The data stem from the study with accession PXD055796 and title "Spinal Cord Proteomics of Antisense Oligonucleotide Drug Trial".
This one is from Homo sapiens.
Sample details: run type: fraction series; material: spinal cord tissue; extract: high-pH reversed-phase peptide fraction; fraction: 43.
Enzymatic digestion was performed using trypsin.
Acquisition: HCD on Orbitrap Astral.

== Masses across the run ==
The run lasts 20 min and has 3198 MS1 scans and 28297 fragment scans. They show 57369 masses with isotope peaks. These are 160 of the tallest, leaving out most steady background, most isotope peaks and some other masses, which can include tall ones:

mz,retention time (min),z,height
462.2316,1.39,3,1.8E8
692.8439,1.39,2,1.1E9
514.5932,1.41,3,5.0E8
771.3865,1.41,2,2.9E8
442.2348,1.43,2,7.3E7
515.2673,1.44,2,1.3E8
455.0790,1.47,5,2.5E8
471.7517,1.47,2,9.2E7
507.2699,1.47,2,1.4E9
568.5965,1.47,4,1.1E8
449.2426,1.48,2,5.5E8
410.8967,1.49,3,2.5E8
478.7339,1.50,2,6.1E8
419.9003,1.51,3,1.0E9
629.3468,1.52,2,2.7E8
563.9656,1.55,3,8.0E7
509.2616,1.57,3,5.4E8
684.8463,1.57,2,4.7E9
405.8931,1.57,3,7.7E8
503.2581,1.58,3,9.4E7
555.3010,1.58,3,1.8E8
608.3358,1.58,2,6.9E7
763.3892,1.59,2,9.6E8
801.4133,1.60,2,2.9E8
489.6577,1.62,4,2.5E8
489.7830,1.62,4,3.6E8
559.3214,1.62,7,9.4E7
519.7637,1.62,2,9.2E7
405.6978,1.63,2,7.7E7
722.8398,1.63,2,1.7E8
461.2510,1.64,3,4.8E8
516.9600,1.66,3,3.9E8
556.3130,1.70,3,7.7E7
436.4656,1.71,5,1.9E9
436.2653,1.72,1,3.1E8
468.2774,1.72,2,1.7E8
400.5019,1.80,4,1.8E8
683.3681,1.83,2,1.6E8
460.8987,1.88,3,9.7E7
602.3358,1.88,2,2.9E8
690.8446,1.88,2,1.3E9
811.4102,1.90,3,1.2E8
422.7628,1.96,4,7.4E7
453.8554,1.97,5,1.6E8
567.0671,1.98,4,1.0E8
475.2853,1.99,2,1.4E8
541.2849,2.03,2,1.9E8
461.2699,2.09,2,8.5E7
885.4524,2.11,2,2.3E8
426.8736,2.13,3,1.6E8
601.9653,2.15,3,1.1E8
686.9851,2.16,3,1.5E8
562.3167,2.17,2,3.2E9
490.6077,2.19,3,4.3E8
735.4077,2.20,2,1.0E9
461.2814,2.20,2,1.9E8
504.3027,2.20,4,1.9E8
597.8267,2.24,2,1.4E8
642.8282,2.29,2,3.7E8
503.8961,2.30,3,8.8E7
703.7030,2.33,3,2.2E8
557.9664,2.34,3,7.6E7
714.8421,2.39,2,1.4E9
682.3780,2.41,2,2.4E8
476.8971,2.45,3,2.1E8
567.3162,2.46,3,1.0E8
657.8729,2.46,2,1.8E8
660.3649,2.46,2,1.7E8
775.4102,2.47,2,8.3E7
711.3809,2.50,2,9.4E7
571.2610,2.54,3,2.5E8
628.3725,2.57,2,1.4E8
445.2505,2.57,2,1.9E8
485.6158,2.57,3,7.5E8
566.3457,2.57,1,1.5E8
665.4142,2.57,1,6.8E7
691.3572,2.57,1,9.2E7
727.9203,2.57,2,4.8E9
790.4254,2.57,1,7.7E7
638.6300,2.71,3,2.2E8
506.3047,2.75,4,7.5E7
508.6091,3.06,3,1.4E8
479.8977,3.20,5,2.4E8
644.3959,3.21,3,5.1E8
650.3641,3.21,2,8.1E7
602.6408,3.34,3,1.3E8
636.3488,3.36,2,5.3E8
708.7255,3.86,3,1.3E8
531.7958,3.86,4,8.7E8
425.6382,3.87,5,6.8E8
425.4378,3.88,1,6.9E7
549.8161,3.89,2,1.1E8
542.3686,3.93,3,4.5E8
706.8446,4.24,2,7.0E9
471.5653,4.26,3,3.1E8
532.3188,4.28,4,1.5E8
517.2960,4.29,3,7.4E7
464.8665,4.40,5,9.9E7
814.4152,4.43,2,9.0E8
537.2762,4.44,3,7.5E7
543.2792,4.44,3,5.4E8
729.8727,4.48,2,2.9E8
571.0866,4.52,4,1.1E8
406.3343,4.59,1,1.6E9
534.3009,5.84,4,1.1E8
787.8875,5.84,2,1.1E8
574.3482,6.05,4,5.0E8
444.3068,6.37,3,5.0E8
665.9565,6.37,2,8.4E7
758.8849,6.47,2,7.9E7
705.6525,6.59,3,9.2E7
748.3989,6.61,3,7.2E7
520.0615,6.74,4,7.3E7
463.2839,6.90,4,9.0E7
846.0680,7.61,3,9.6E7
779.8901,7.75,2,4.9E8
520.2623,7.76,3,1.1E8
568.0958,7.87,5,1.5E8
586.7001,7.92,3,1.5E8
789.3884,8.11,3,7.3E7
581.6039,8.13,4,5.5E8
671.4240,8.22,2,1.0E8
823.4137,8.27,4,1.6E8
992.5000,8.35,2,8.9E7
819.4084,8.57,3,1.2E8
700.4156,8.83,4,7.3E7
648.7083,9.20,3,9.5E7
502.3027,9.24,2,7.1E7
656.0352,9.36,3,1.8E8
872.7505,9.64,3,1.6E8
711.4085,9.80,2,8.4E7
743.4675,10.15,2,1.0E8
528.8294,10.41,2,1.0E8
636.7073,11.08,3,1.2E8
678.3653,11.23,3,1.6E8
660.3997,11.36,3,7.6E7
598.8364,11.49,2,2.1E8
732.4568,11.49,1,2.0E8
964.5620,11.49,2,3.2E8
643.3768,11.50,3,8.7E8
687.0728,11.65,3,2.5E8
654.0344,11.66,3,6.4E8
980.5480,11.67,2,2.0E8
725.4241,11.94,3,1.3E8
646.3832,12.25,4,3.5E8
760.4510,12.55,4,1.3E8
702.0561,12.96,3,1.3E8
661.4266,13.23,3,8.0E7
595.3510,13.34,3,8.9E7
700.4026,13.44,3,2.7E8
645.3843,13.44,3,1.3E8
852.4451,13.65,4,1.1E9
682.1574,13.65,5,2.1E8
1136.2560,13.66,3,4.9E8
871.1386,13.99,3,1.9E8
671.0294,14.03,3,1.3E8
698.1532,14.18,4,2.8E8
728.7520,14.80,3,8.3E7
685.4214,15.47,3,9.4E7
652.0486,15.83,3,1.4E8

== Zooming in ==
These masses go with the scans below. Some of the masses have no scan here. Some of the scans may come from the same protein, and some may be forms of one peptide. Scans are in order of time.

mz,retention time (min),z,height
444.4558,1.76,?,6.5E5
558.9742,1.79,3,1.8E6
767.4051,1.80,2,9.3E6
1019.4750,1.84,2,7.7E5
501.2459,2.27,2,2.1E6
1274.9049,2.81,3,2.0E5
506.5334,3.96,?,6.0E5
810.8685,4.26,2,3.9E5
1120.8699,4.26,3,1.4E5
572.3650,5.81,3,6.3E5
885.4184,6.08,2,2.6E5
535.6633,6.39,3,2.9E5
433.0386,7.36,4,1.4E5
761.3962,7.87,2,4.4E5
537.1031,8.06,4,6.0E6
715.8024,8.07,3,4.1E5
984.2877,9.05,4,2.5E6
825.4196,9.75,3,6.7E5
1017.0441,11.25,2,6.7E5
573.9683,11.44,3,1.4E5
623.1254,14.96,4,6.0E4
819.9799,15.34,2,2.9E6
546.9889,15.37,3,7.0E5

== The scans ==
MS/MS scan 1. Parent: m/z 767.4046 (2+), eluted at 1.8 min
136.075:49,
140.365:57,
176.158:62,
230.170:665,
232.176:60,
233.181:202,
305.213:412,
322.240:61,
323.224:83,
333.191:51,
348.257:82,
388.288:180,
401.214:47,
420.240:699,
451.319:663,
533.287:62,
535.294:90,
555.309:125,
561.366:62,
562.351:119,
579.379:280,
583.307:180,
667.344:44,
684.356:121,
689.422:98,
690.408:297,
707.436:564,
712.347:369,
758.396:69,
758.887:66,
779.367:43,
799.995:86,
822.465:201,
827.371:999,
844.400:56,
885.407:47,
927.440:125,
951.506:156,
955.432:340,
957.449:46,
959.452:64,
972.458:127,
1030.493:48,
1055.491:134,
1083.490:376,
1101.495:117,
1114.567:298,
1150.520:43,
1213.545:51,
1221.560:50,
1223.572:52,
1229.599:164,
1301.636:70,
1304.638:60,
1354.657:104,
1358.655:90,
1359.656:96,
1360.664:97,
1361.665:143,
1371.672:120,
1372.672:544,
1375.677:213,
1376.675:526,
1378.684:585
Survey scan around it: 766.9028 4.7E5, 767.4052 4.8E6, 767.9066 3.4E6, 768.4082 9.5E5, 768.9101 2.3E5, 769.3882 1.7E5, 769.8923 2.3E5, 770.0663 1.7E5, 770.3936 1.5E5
Best match: (tmtpro)-DYEDQQK(tmtpro)
Reliability: 0.99
Source protein: Fibrinogen alpha chain (FGA, P02671)
Assigned peaks:
136.075  Imm-Y
305.213  intact tag
420.240  b1
451.319  y1
555.309  a2
561.366  y2-H2O
562.351  y2-NH3
579.379  y2
583.307  b2
684.356  a3
689.422  y3-H2O
690.408  y3-NH3
707.436  y3
712.347  b3
758.396  precursor-H2O^2
758.887  precursor-NH3^2
822.465  y4
827.371  b4
927.440  a5
951.506  y5
955.432  b5
1055.491  a6
1083.490  b6
1114.567  y6

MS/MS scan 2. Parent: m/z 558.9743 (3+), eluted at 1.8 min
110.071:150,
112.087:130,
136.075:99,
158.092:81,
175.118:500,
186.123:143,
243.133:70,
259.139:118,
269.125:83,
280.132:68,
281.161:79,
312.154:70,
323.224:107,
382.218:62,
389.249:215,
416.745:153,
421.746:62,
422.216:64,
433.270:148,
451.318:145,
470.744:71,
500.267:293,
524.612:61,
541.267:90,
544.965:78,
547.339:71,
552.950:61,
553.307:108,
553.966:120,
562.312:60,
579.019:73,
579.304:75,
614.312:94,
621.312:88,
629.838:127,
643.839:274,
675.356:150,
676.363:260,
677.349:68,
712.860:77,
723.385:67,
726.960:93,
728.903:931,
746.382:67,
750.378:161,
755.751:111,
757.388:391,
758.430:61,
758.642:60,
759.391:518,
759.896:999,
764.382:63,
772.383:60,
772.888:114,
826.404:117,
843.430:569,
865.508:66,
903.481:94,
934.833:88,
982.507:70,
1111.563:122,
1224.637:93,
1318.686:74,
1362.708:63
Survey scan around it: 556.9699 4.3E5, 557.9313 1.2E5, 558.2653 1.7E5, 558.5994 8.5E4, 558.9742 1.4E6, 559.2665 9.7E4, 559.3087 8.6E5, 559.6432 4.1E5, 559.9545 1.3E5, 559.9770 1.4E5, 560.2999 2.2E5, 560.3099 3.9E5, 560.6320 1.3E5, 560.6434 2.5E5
Best match: (tmtpro)-ELERPGGNEITR
Reliability: 0.99
Source protein: Fibrinogen alpha chain (FGA, P02671)
Assigned peaks:
112.087  Imm-R-NH3
158.092  y1-NH3
175.118  y1
186.123  y3-H2O^2
259.139  y2-NH3
389.249  y3
416.745  b4^2
422.216  y8^2
500.267  y9^2
547.339  b2
643.839  b9^2
746.382  y7
826.404  y8-NH3
843.430  y8
982.507  y9-NH3
1224.637  y11-NH3

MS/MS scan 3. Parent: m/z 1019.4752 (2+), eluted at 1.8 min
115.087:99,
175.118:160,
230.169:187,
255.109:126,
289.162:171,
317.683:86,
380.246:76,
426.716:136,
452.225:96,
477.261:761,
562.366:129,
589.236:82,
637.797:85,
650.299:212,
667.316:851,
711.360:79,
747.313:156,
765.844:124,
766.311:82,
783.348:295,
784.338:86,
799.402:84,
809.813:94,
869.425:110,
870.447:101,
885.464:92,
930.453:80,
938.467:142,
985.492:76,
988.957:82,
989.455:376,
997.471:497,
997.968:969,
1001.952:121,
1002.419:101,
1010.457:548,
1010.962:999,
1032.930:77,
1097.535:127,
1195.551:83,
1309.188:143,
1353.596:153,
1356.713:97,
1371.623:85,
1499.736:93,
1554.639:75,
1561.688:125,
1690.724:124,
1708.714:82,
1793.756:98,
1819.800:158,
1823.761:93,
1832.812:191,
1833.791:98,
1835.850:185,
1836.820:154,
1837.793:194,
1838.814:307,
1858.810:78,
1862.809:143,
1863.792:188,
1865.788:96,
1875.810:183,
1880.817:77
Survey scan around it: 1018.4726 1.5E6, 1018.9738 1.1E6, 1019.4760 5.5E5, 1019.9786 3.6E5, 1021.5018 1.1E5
Best match: (tmtpro)-GDFSSANN(deam)RDNTYNR selected as M+2
Reliability: 0.75
Other possibilities: (tmtpro)-GDFSSAN(deam)NRDNTYNR selected as M+2 (0.15)
Source protein: Fibrinogen alpha chain (FGA, P02671)
Assigned peaks, taking the likeliest candidate:
175.118  y1
289.162  y2
452.225  y3
477.261  b2
650.299  y5-NH3
667.316  y5
711.360  b4
784.338  b12-NH3^2
869.425  b6

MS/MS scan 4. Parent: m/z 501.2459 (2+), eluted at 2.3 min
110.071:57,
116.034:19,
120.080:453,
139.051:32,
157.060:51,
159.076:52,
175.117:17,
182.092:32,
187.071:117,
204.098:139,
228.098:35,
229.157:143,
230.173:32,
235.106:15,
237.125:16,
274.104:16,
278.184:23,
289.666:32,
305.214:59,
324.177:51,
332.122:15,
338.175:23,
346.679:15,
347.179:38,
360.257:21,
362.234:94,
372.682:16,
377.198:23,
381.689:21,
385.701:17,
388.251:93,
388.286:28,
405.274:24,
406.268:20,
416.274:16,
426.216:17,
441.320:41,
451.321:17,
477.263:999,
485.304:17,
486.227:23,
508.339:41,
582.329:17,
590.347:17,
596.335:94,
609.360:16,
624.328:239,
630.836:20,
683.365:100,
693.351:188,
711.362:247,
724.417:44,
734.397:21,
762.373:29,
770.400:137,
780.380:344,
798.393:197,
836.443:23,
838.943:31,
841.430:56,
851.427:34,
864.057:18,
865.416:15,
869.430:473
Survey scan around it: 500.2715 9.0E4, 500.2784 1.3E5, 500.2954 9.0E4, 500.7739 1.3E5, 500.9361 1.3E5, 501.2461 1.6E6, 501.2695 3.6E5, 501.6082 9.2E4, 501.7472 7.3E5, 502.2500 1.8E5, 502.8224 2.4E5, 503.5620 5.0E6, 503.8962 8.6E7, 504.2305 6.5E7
Best match: (tmtpro)-GDFSSAN
Reliability: 0.98
Source protein: Fibrinogen alpha chain (FGA, P02671)
Assigned peaks:
116.034  y1-NH3
120.080  Imm-F
159.076  internal SA
187.071  y2-NH3
204.098  y2
235.106  internal FS
274.104  y3-NH3
305.214  intact tag
362.234  b1
477.263  b2
596.335  a3
624.328  b3
683.365  a4
693.351  b4-H2O
711.362  b4
770.400  a5
780.380  b5-H2O
798.393  b5
841.430  a6
851.427  b6-H2O
869.430  b6

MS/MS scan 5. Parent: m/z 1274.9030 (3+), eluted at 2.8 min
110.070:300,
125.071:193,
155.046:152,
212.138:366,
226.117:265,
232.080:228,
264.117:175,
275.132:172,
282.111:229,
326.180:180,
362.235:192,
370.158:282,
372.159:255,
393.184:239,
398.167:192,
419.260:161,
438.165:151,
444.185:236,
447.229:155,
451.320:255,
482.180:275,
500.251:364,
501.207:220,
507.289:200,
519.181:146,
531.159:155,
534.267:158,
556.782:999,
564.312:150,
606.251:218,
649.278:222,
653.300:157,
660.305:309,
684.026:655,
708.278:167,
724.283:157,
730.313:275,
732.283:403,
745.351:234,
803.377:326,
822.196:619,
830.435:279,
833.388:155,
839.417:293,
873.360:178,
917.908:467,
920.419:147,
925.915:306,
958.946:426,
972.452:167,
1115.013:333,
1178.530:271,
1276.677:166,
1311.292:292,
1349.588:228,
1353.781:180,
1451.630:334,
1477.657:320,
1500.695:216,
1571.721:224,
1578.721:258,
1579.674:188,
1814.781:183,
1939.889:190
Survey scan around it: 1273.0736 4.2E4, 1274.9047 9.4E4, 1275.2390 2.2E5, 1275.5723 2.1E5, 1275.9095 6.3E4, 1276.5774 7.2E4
Best match: none found

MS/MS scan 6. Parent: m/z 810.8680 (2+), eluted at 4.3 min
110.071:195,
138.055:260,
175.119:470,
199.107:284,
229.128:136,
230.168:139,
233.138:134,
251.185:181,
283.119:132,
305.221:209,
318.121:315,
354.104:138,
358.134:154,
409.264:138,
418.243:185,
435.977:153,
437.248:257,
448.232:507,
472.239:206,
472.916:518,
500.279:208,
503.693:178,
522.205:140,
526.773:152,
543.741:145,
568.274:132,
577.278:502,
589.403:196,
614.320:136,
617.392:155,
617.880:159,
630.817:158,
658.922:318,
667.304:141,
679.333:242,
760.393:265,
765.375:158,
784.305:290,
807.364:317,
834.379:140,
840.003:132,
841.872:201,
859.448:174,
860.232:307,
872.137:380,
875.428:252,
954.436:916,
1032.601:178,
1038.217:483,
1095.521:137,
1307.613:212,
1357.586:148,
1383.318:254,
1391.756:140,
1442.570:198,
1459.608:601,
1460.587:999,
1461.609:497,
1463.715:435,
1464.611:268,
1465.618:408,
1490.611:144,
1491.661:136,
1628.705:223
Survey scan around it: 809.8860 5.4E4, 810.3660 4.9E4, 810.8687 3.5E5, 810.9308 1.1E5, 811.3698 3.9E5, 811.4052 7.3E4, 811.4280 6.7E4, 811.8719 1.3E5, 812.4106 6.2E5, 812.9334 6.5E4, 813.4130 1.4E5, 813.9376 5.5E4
Best match: (tmtpro)-C(cam)SDFTEEIC(cam)R
Reliability: 0.98
Source protein: Isocitrate dehydrogenase [NAD] subunit alpha, mitochondrial (IDH3A, P50213)
Assigned peaks:
175.119  y1
318.121  y2-NH3
437.248  a1
448.232  y3
577.278  y4
667.304  b3
807.364  y6
954.436  y7

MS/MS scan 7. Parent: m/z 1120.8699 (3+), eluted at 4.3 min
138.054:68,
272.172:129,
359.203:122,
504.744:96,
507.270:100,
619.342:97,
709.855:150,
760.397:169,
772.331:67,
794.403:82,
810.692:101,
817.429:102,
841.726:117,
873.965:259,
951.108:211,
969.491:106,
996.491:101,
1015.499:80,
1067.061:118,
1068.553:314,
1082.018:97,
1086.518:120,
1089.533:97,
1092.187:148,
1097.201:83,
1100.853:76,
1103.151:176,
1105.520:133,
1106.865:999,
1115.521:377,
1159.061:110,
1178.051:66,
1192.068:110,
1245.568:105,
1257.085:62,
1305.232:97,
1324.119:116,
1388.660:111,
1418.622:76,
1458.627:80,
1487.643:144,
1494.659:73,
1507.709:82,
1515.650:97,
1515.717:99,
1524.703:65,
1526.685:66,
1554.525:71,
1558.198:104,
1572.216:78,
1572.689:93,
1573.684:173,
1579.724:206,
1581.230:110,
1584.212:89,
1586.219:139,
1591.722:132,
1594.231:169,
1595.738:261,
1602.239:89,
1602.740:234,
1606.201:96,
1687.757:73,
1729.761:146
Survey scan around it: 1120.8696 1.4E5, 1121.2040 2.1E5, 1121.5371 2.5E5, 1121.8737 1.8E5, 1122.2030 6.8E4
Best match: (tmtpro)-MELERPGGN(deam)EITRGGSTSYGTGSETESPR
Reliability: 0.80
Other possibilities: another sequence or form (0.20)
Source protein: Fibrinogen alpha chain (FGA, P02671), if the peptide is right
Assigned peaks:
272.172  y2
359.203  y3
709.855  b10^2
1089.533  b18^2
1458.627  y14
1515.650  y15
1572.689  y16
1573.684  y16 isotope

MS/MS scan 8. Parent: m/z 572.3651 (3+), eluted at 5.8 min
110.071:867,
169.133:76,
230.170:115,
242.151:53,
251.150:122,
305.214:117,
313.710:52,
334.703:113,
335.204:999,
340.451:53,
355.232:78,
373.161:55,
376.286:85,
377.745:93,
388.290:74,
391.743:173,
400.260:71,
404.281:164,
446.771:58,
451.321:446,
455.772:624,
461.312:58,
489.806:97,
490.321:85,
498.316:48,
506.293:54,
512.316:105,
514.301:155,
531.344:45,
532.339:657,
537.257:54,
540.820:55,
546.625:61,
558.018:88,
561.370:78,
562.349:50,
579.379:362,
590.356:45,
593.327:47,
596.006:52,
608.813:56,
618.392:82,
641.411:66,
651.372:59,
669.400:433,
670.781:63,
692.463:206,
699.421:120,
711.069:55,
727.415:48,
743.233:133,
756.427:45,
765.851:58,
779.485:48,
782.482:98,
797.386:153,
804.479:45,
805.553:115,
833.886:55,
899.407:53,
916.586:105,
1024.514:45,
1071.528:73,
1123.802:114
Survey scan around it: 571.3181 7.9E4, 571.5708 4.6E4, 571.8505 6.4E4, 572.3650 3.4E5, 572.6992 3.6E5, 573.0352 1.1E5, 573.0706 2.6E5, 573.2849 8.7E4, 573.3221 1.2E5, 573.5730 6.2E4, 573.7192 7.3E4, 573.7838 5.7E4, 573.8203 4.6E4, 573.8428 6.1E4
Best match: (tmtpro)-VQHIQLLQK(tmtpro)
Reliability: 0.99
Source protein: Fibrinogen alpha chain (FGA, P02671)
Assigned peaks:
110.071  Imm-H
242.151  internal IQ
251.150  internal HI
305.214  intact tag
335.204  b3^2
355.232  internal IQL
376.286  a1
391.743  b4^2
404.281  b1
446.771  b5-H2O^2
451.321  y1
455.772  b5^2
512.316  b6^2
532.339  b2
561.370  y2-H2O
562.349  y2-NH3
579.379  y2
641.411  a3
669.400  b3
692.463  y3
782.482  b4
805.553  y4
916.586  y5-NH3

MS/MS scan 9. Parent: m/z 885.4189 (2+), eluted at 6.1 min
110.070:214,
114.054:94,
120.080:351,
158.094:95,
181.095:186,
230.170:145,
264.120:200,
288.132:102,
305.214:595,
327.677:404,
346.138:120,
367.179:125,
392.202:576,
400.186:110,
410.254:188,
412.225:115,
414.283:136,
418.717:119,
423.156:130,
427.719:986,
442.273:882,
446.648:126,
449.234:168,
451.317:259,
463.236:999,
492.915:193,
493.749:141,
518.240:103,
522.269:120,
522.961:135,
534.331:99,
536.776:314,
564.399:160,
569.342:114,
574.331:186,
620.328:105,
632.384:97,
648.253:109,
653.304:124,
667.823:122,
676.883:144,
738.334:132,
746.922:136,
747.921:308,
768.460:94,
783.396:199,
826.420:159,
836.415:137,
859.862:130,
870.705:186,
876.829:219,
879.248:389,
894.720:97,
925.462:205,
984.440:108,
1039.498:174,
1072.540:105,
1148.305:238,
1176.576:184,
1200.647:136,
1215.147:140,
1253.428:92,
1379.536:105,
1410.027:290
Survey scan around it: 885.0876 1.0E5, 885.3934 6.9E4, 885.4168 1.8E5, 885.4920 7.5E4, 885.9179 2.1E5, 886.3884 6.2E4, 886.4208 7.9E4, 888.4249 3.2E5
Best match: (tmtpro)-HPDEAAFFDTASTG
Reliability: 0.80
Other possibilities: another sequence or form (0.20)
Source protein: Fibrinogen alpha chain (FGA, P02671), if the peptide is right
Assigned peaks:
110.070  Imm-H
120.080  Imm-F
264.120  y3
305.214  intact tag
414.283  a1
442.273  b1
536.776  b7^2
667.823  b9^2
783.396  b4
836.415  b5-H2O
925.462  b6
1072.540  b7

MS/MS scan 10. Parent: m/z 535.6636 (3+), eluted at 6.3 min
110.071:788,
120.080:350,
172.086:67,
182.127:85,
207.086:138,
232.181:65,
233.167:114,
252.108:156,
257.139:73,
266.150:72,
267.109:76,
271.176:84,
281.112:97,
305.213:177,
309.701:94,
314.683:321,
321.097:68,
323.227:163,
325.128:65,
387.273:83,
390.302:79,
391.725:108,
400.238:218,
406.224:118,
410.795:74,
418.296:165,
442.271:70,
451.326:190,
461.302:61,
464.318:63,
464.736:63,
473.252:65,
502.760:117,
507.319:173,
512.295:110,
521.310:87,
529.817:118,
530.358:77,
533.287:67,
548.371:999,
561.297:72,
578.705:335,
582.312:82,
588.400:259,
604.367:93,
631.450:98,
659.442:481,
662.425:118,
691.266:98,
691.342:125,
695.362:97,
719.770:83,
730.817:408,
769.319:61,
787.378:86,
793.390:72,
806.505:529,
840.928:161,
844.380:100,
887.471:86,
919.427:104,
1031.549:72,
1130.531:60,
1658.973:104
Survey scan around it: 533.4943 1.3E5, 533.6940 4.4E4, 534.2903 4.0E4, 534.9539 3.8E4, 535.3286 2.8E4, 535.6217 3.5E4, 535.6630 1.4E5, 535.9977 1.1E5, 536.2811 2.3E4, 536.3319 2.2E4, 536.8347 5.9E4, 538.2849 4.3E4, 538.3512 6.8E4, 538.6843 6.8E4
Best match: (tmtpro)-LLGAFHNPK(tmtpro)
Reliability: 0.99
Source protein: Isocitrate dehydrogenase [NAD] subunit alpha, mitochondrial (IDH3A, P50213)
Assigned peaks:
110.071  Imm-H
120.080  Imm-F
252.108  internal HN
305.213  intact tag
390.302  a1
391.725  y4-NH3^2
400.238  y4^2
418.296  b1
451.326  y1
530.358  y2-H2O
548.371  y2
588.400  b3
659.442  b4
662.425  y3
806.505  b5

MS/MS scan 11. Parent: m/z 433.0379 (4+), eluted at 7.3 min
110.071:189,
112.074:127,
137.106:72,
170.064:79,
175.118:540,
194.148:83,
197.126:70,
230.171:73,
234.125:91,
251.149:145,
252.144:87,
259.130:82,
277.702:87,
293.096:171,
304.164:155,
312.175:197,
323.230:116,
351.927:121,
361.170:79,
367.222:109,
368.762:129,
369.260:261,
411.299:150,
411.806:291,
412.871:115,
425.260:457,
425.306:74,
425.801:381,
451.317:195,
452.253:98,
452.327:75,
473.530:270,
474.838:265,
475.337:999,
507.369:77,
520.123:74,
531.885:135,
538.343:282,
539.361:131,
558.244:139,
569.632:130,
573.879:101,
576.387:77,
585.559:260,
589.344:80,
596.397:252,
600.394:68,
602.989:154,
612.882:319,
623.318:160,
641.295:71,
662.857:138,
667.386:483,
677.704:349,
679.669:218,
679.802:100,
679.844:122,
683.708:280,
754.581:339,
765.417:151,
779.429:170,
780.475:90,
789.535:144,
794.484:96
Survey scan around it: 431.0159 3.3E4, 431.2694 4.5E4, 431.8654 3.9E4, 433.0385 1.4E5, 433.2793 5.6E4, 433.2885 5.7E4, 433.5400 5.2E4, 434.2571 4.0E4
Best match: (tmtpro)-K(tmtpro)LVLEIIHR
Reliability: 0.99
Source protein: Transformation/transcription domain-associated protein (TRRAP, Q9Y4A5)
Assigned peaks:
110.071  Imm-H
175.118  y1
312.175  y2
369.260  b1^2
425.260  y3
425.801  b2^2
475.337  b3^2
538.343  y4
596.397  b5^2
667.386  y5
780.475  y6

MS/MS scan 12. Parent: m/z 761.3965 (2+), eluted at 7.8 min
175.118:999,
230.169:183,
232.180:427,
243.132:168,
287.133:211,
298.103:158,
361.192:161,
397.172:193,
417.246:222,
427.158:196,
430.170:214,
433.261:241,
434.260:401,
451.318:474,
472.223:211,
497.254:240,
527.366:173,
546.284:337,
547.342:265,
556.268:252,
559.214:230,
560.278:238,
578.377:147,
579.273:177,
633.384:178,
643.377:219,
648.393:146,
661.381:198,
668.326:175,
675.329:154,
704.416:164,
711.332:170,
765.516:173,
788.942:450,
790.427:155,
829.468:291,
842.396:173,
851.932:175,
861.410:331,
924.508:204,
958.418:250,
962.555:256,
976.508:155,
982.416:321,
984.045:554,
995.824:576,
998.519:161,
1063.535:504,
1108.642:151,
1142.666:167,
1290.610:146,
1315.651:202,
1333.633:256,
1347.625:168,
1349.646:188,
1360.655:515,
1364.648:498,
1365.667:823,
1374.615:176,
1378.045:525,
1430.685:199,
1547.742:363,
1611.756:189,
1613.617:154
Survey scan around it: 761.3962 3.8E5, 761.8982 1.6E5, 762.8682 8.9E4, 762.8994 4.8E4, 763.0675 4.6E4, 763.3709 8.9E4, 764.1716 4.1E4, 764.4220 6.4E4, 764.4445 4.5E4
Best match: (tmtpro)-EINWEELER
Reliability: 0.99
Source protein: Protein kinase C theta type (PRKCQ, Q04759)
Assigned peaks:
175.118  y1
287.133  y2-NH3
417.246  y3
430.170  internal NWE
434.260  b1
546.284  y4
547.342  b2
559.214  internal NWEE
633.384  a3
643.377  b3-H2O
661.381  b3
675.329  y5
829.468  b4-H2O
861.410  y6
958.418  y7-NH3
976.508  b5

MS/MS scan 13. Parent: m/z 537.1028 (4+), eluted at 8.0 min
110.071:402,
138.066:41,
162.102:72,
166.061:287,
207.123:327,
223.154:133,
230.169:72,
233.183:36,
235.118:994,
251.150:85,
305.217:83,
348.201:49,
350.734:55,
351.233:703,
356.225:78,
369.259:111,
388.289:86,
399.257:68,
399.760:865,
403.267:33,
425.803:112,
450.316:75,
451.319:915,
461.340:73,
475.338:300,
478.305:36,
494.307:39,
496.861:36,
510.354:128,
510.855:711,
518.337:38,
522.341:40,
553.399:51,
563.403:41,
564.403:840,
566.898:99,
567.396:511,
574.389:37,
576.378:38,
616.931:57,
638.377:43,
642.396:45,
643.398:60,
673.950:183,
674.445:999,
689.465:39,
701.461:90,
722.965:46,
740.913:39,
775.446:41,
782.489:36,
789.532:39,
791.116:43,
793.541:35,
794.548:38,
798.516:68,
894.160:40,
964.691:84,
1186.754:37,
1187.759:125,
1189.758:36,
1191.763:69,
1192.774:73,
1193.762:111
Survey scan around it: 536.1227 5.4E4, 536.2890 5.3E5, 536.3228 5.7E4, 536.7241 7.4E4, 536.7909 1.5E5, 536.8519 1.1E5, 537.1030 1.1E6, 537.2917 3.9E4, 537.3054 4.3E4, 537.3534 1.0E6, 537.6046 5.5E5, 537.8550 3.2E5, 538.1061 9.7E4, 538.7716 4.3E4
Best match: (tmtpro)-K(tmtpro)LVAIVDPHIK(tmtpro)
Reliability: 0.99
Source protein: Neutral alpha-glucosidase AB (GANAB, Q14697)
Assigned peaks:
110.071  Imm-H
207.123  internal PH-CO
223.154  internal HI-CO
235.118  internal PH
251.150  internal HI
348.201  internal PHI
351.233  y3^2
369.259  b1^2
399.760  y4^2
425.803  b2^2
451.319  y1
475.338  b3^2
510.855  b4^2
564.403  y2
567.396  b5^2
616.931  b6^2
674.445  b7^2
701.461  y3
722.965  b8^2
782.489  b9-H2O^2
798.516  y4

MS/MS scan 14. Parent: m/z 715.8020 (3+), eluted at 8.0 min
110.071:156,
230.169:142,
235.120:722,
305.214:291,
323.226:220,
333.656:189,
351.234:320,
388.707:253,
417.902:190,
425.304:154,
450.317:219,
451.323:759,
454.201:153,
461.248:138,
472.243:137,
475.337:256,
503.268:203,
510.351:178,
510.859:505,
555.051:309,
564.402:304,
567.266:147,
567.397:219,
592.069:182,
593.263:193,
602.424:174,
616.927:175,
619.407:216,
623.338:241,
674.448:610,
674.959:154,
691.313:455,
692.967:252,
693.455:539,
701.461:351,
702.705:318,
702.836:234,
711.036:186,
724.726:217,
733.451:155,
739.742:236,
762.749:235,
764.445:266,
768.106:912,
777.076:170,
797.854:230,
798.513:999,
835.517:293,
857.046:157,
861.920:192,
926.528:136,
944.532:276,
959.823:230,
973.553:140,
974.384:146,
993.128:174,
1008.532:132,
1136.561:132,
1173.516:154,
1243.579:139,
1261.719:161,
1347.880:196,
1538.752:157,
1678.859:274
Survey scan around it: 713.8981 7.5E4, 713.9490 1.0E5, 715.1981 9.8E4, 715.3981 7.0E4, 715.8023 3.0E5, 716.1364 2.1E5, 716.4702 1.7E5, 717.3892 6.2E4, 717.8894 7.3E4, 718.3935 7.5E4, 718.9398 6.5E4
Same neutral mass as scan 13, at another charge and at about the same time. The peaks in common include that scan's b5^2, b6^2, b7^2, y1, y2, y3, y3^2 and y4.
Best match: (tmtpro)-K(tmtpro)LVAIVDPHIK(tmtpro)
Reliability: 0.99
Source protein: Neutral alpha-glucosidase AB (GANAB, Q14697)
Assigned peaks:
110.071  Imm-H
305.214  intact tag
351.234  y3^2
451.323  y1
475.337  b3^2
510.859  b4^2
564.402  y2
567.397  b5^2
616.927  b6^2
674.448  b7^2
701.461  y3
798.513  y4
1347.880  b7

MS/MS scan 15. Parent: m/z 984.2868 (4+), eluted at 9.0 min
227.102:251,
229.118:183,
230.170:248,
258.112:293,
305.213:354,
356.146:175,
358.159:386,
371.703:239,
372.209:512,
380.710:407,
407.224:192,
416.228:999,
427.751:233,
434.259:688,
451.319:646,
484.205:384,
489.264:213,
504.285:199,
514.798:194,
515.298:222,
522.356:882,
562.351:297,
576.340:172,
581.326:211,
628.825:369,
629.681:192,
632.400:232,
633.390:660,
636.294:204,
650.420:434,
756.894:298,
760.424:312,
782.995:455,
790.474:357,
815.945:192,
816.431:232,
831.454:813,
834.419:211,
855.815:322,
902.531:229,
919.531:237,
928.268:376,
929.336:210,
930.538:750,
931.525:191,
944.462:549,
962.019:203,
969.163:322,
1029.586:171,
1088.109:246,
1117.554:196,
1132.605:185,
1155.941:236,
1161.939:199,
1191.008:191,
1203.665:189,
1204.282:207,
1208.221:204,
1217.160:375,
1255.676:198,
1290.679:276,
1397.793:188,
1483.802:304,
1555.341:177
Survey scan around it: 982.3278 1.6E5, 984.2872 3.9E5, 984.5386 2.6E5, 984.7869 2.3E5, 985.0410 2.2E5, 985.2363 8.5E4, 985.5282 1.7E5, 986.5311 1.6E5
Best match: (tmtpro)-EPTQAVVEEQVLDK(tmtpro)EEPLPEEQ(deam)RQAK(tmtpro) selected as M+1
Reliability: 0.50
Other possibilities: (tmtpro)-EPTQAVVEEQVLDK(tmtpro)EEPLPEEQRQ(deam)AK(tmtpro) selected as M+1 (0.35); another sequence or form (0.15)
Source protein: Band 4.1-like protein 2 (EPB41L2, O43491)
Assigned peaks, taking the likeliest candidate:
305.213  intact tag
356.146  internal EEP
358.159  internal VEE
434.259  b1
451.319  y1
522.356  y2
633.390  y3-NH3
650.420  y3
760.424  b4
831.454  b5
902.531  a6
930.538  b6
1029.586  b7
1088.109  b14^2
1217.160  b16^2
1290.679  y8
1483.802  y10-NH3

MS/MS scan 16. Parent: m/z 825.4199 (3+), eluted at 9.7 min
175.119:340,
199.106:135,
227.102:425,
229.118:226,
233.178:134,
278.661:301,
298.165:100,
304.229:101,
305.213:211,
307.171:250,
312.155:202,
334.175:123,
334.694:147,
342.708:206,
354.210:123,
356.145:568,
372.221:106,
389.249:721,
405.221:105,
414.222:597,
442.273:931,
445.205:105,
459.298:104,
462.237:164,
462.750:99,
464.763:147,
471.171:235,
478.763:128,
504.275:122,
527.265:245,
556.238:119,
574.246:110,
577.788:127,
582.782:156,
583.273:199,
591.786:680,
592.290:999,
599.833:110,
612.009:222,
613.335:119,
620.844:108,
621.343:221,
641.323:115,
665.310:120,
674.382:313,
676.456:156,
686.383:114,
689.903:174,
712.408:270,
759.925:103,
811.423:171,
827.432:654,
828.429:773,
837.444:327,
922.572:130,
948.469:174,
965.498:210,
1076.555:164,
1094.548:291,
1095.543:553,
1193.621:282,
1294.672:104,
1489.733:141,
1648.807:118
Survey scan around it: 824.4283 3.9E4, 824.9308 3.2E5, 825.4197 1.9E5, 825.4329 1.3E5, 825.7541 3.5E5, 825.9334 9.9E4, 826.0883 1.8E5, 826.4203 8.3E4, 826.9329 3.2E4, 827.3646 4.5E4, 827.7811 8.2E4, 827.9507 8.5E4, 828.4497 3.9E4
Best match: (tmtpro)-HNGVDPEEVVEQYGIDTIR
Reliability: 0.99
Source protein: Leucine--tRNA ligase, mitochondrial (LARS2, Q15031)
Assigned peaks:
175.119  y1
199.106  internal PE-CO
227.102  internal PE
229.118  internal EV
278.661  b2^2
298.165  b3-H2O^2
305.213  intact tag
307.171  b3^2
312.155  internal VDP
334.175  internal YGI
356.145  internal PEE
372.221  y3-NH3
389.249  y3
405.221  b5-H2O^2
414.222  b5^2
442.273  b1
462.237  internal QYGI
462.750  b6^2
471.171  internal DPEE
504.275  y4
527.265  b7^2
582.782  b8-H2O^2
583.273  b8-NH3^2
591.786  b8^2
613.335  b3
641.323  b9^2
674.382  y6
712.408  b4
827.432  b5
837.444  y7
948.469  y8-NH3
965.498  y8
1076.555  y9-H2O
1094.548  y9
1193.621  y10

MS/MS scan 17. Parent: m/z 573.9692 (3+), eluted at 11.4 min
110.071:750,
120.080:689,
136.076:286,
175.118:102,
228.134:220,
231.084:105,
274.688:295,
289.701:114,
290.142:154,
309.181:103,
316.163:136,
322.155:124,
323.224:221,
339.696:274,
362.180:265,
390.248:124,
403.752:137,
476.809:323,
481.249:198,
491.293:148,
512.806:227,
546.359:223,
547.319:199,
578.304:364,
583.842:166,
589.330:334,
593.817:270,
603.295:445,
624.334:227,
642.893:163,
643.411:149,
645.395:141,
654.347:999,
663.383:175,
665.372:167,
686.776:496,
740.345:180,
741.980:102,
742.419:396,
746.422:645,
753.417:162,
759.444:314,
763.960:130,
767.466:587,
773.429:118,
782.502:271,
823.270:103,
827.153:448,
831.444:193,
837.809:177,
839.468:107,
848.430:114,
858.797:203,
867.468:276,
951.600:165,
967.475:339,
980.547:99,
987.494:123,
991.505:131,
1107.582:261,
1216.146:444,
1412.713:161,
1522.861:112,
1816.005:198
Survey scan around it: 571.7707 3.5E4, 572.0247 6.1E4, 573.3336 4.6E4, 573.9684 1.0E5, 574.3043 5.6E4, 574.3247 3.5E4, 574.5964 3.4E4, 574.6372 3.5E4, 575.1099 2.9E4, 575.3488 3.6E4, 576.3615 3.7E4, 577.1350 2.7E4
Best match: (tmtpro)-WYVNLHS(-h2o)LMDR
Reliability: 0.90
Source protein: Endonuclease domain-containing 1 protein (ENDOD1, O94919)
Assigned peaks:
110.071  Imm-H
136.076  Imm-Y
175.118  y1
290.142  y2
491.293  b1
593.817  b7^2
603.295  y5
654.347  b2
740.345  y6
753.417  b3
839.468  a4
867.468  b4
967.475  y8
980.547  b5
1412.713  b9-H2O

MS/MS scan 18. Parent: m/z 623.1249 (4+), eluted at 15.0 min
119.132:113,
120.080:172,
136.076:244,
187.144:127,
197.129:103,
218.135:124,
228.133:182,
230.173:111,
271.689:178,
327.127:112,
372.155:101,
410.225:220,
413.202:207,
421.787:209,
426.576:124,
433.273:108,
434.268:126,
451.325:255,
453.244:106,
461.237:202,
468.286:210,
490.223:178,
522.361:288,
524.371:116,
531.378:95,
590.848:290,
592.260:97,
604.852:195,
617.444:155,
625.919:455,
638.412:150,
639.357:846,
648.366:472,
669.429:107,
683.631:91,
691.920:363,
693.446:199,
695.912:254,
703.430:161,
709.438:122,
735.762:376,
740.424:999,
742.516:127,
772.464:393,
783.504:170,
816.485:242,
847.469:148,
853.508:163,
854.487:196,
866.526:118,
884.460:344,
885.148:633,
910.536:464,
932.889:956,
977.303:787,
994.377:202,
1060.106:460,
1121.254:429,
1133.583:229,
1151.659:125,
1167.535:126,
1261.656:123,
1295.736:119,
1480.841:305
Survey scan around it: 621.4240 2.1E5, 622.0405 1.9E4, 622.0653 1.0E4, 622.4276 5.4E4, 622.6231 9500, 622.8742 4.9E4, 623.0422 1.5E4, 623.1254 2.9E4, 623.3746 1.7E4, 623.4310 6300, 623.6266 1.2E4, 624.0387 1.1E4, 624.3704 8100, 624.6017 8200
Best match: (tmtpro)-QHLPLSDLSLAVQLFAK(tmtpro) selected as M+1
Reliability: 0.75
Other possibilities: another sequence or form (0.25)
Source protein: Transformation/transcription domain-associated protein (TRRAP, Q9Y4A5), if the peptide is right
Assigned peaks:
120.080  Imm-F
413.202  internal PLSD
433.273  b1
451.325  y1
522.361  y2
604.852  b8^2
639.357  b9-H2O^2
648.366  b9^2
669.429  y3
695.912  b10-H2O^2
740.424  b11^2
910.536  b14^2
1295.736  b9

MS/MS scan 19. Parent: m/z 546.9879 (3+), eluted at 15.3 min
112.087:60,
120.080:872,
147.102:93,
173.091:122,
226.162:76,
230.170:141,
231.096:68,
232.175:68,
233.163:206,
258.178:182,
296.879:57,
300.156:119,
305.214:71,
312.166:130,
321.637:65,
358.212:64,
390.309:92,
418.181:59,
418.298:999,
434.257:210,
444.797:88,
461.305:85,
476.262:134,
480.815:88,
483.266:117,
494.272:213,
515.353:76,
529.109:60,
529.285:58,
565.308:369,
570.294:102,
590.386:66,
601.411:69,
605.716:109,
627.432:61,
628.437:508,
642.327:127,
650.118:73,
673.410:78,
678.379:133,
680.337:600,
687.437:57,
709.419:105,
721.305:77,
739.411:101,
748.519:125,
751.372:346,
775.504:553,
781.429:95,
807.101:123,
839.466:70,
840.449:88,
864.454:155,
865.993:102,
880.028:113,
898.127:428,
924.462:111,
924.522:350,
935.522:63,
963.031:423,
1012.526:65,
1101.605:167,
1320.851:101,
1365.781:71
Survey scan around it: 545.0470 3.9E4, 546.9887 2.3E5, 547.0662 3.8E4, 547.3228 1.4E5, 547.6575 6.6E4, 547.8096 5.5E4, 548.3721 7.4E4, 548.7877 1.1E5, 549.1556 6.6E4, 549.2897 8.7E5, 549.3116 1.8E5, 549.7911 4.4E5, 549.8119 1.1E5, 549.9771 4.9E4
Best match: (tmtpro)-LPIFIADAFTAR
Reliability: 0.99
Source protein: Phenazine biosynthesis-like domain-containing protein (PBLD, P30039)
Assigned peaks:
112.087  Imm-R-NH3
120.080  Imm-F
173.091  internal TA
300.156  internal IAD
305.214  intact tag
358.212  internal PIF
390.309  a1
418.298  b1
476.262  y4-H2O
494.272  y4
515.353  b2
565.308  y5
628.437  b3
680.337  y6
751.372  y7
775.504  b4
864.454  y8

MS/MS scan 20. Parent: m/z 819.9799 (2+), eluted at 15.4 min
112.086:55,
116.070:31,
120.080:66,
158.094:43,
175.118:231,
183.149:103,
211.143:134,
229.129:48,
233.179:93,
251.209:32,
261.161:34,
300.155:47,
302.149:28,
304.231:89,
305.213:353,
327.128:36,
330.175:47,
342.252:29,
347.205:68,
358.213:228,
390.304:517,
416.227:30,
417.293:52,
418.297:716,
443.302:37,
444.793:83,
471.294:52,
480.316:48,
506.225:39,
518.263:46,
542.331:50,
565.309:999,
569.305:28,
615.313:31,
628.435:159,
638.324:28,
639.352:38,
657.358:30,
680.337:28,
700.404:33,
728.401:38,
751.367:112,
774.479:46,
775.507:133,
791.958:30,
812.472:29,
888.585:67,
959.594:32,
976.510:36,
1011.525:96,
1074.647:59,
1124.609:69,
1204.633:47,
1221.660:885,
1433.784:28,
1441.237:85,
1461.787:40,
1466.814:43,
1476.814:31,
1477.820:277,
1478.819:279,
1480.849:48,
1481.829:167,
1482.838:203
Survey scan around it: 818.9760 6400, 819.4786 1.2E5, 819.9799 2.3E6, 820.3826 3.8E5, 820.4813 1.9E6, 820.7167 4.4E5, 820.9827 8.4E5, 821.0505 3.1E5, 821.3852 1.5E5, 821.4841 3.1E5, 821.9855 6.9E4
Same neutral mass as scan 19, at another charge and at about the same time. The peaks in common include scan 19's b1, b3, b4, y5, y6 and y7.
Best match: (tmtpro)-LPIFIADAFTAR
Reliability: 0.99
Source protein: Phenazine biosynthesis-like domain-containing protein (PBLD, P30039)
Assigned peaks:
112.086  Imm-R-NH3
120.080  Imm-F
158.094  y1-NH3
175.118  y1
183.149  internal PI-CO
211.143  internal PI
229.129  y2-NH3
261.161  internal IF
300.155  internal IAD
305.213  intact tag
330.175  y3-NH3
347.205  y3
358.213  internal PIF
390.304  a1
418.297  b1
471.294  internal PIFI
542.331  internal PIFIA
565.309  y5
628.435  b3
657.358  internal PIFIAD
680.337  y6
751.367  y7
775.507  b4
888.585  b5
1011.525  y9
1074.647  b7
1124.609  y10
1204.633  y11-NH3
1221.660  y11

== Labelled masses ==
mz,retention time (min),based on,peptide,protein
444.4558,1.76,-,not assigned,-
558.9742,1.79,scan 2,(tmtpro)-ELERPGGNEITR,FGA
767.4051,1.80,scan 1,(tmtpro)-DYEDQQK(tmtpro),FGA
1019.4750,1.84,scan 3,(tmtpro)-GDFSSANN(deam)RDNTYNR selected as M+2 (uncertain),FGA
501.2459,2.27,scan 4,(tmtpro)-GDFSSAN,FGA
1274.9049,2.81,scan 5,not assigned,-
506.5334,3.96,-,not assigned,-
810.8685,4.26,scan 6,(tmtpro)-C(cam)SDFTEEIC(cam)R,IDH3A
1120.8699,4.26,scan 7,(tmtpro)-MELERPGGN(deam)EITRGGSTSYGTGSETESPR (uncertain),"FGA, if the peptide is right"
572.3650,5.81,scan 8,(tmtpro)-VQHIQLLQK(tmtpro),FGA
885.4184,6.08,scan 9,(tmtpro)-HPDEAAFFDTASTG (uncertain),"FGA, if the peptide is right"
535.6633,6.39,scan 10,(tmtpro)-LLGAFHNPK(tmtpro),IDH3A
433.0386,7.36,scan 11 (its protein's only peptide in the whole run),(tmtpro)-K(tmtpro)LVLEIIHR,TRRAP (rests on one peptide)
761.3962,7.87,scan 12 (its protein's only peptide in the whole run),(tmtpro)-EINWEELER,PRKCQ (rests on one peptide)
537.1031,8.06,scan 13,(tmtpro)-K(tmtpro)LVAIVDPHIK(tmtpro),GANAB
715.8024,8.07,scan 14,(tmtpro)-K(tmtpro)LVAIVDPHIK(tmtpro),GANAB
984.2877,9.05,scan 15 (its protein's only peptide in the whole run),(tmtpro)-EPTQAVVEEQVLDK(tmtpro)EEPLPEEQ(deam)RQAK(tmtpro) selected as M+1 (uncertain),EPB41L2 (rests on one peptide)
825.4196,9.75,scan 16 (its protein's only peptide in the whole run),(tmtpro)-HNGVDPEEVVEQYGIDTIR,LARS2 (rests on one peptide)
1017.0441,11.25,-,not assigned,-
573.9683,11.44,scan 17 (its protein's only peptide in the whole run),(tmtpro)-WYVNLHS(-h2o)LMDR,ENDOD1 (rests on one peptide)
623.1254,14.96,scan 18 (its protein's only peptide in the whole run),(tmtpro)-QHLPLSDLSLAVQLFAK(tmtpro) selected as M+1 (uncertain),"TRRAP, if the peptide is right (rests on one peptide)"
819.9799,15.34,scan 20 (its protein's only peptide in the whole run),(tmtpro)-LPIFIADAFTAR,PBLD (rests on one peptide)
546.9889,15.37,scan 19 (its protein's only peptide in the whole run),(tmtpro)-LPIFIADAFTAR,PBLD (rests on one peptide)

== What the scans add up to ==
- Scans 1, 2, 3, 4 and 8: 5 peptides of Fibrinogen alpha chain (FGA, P02671). These scans cover residues 115-129, 149-157, 196-202 and 260-271 of its 866 residues. Scans 7 and 9 may belong here too.
- Scans 6 and 10: 2 peptides of Isocitrate dehydrogenase [NAD] subunit alpha, mitochondrial (IDH3A, P50213). These scans cover residues 13-21 and 351-360 of its 366 residues.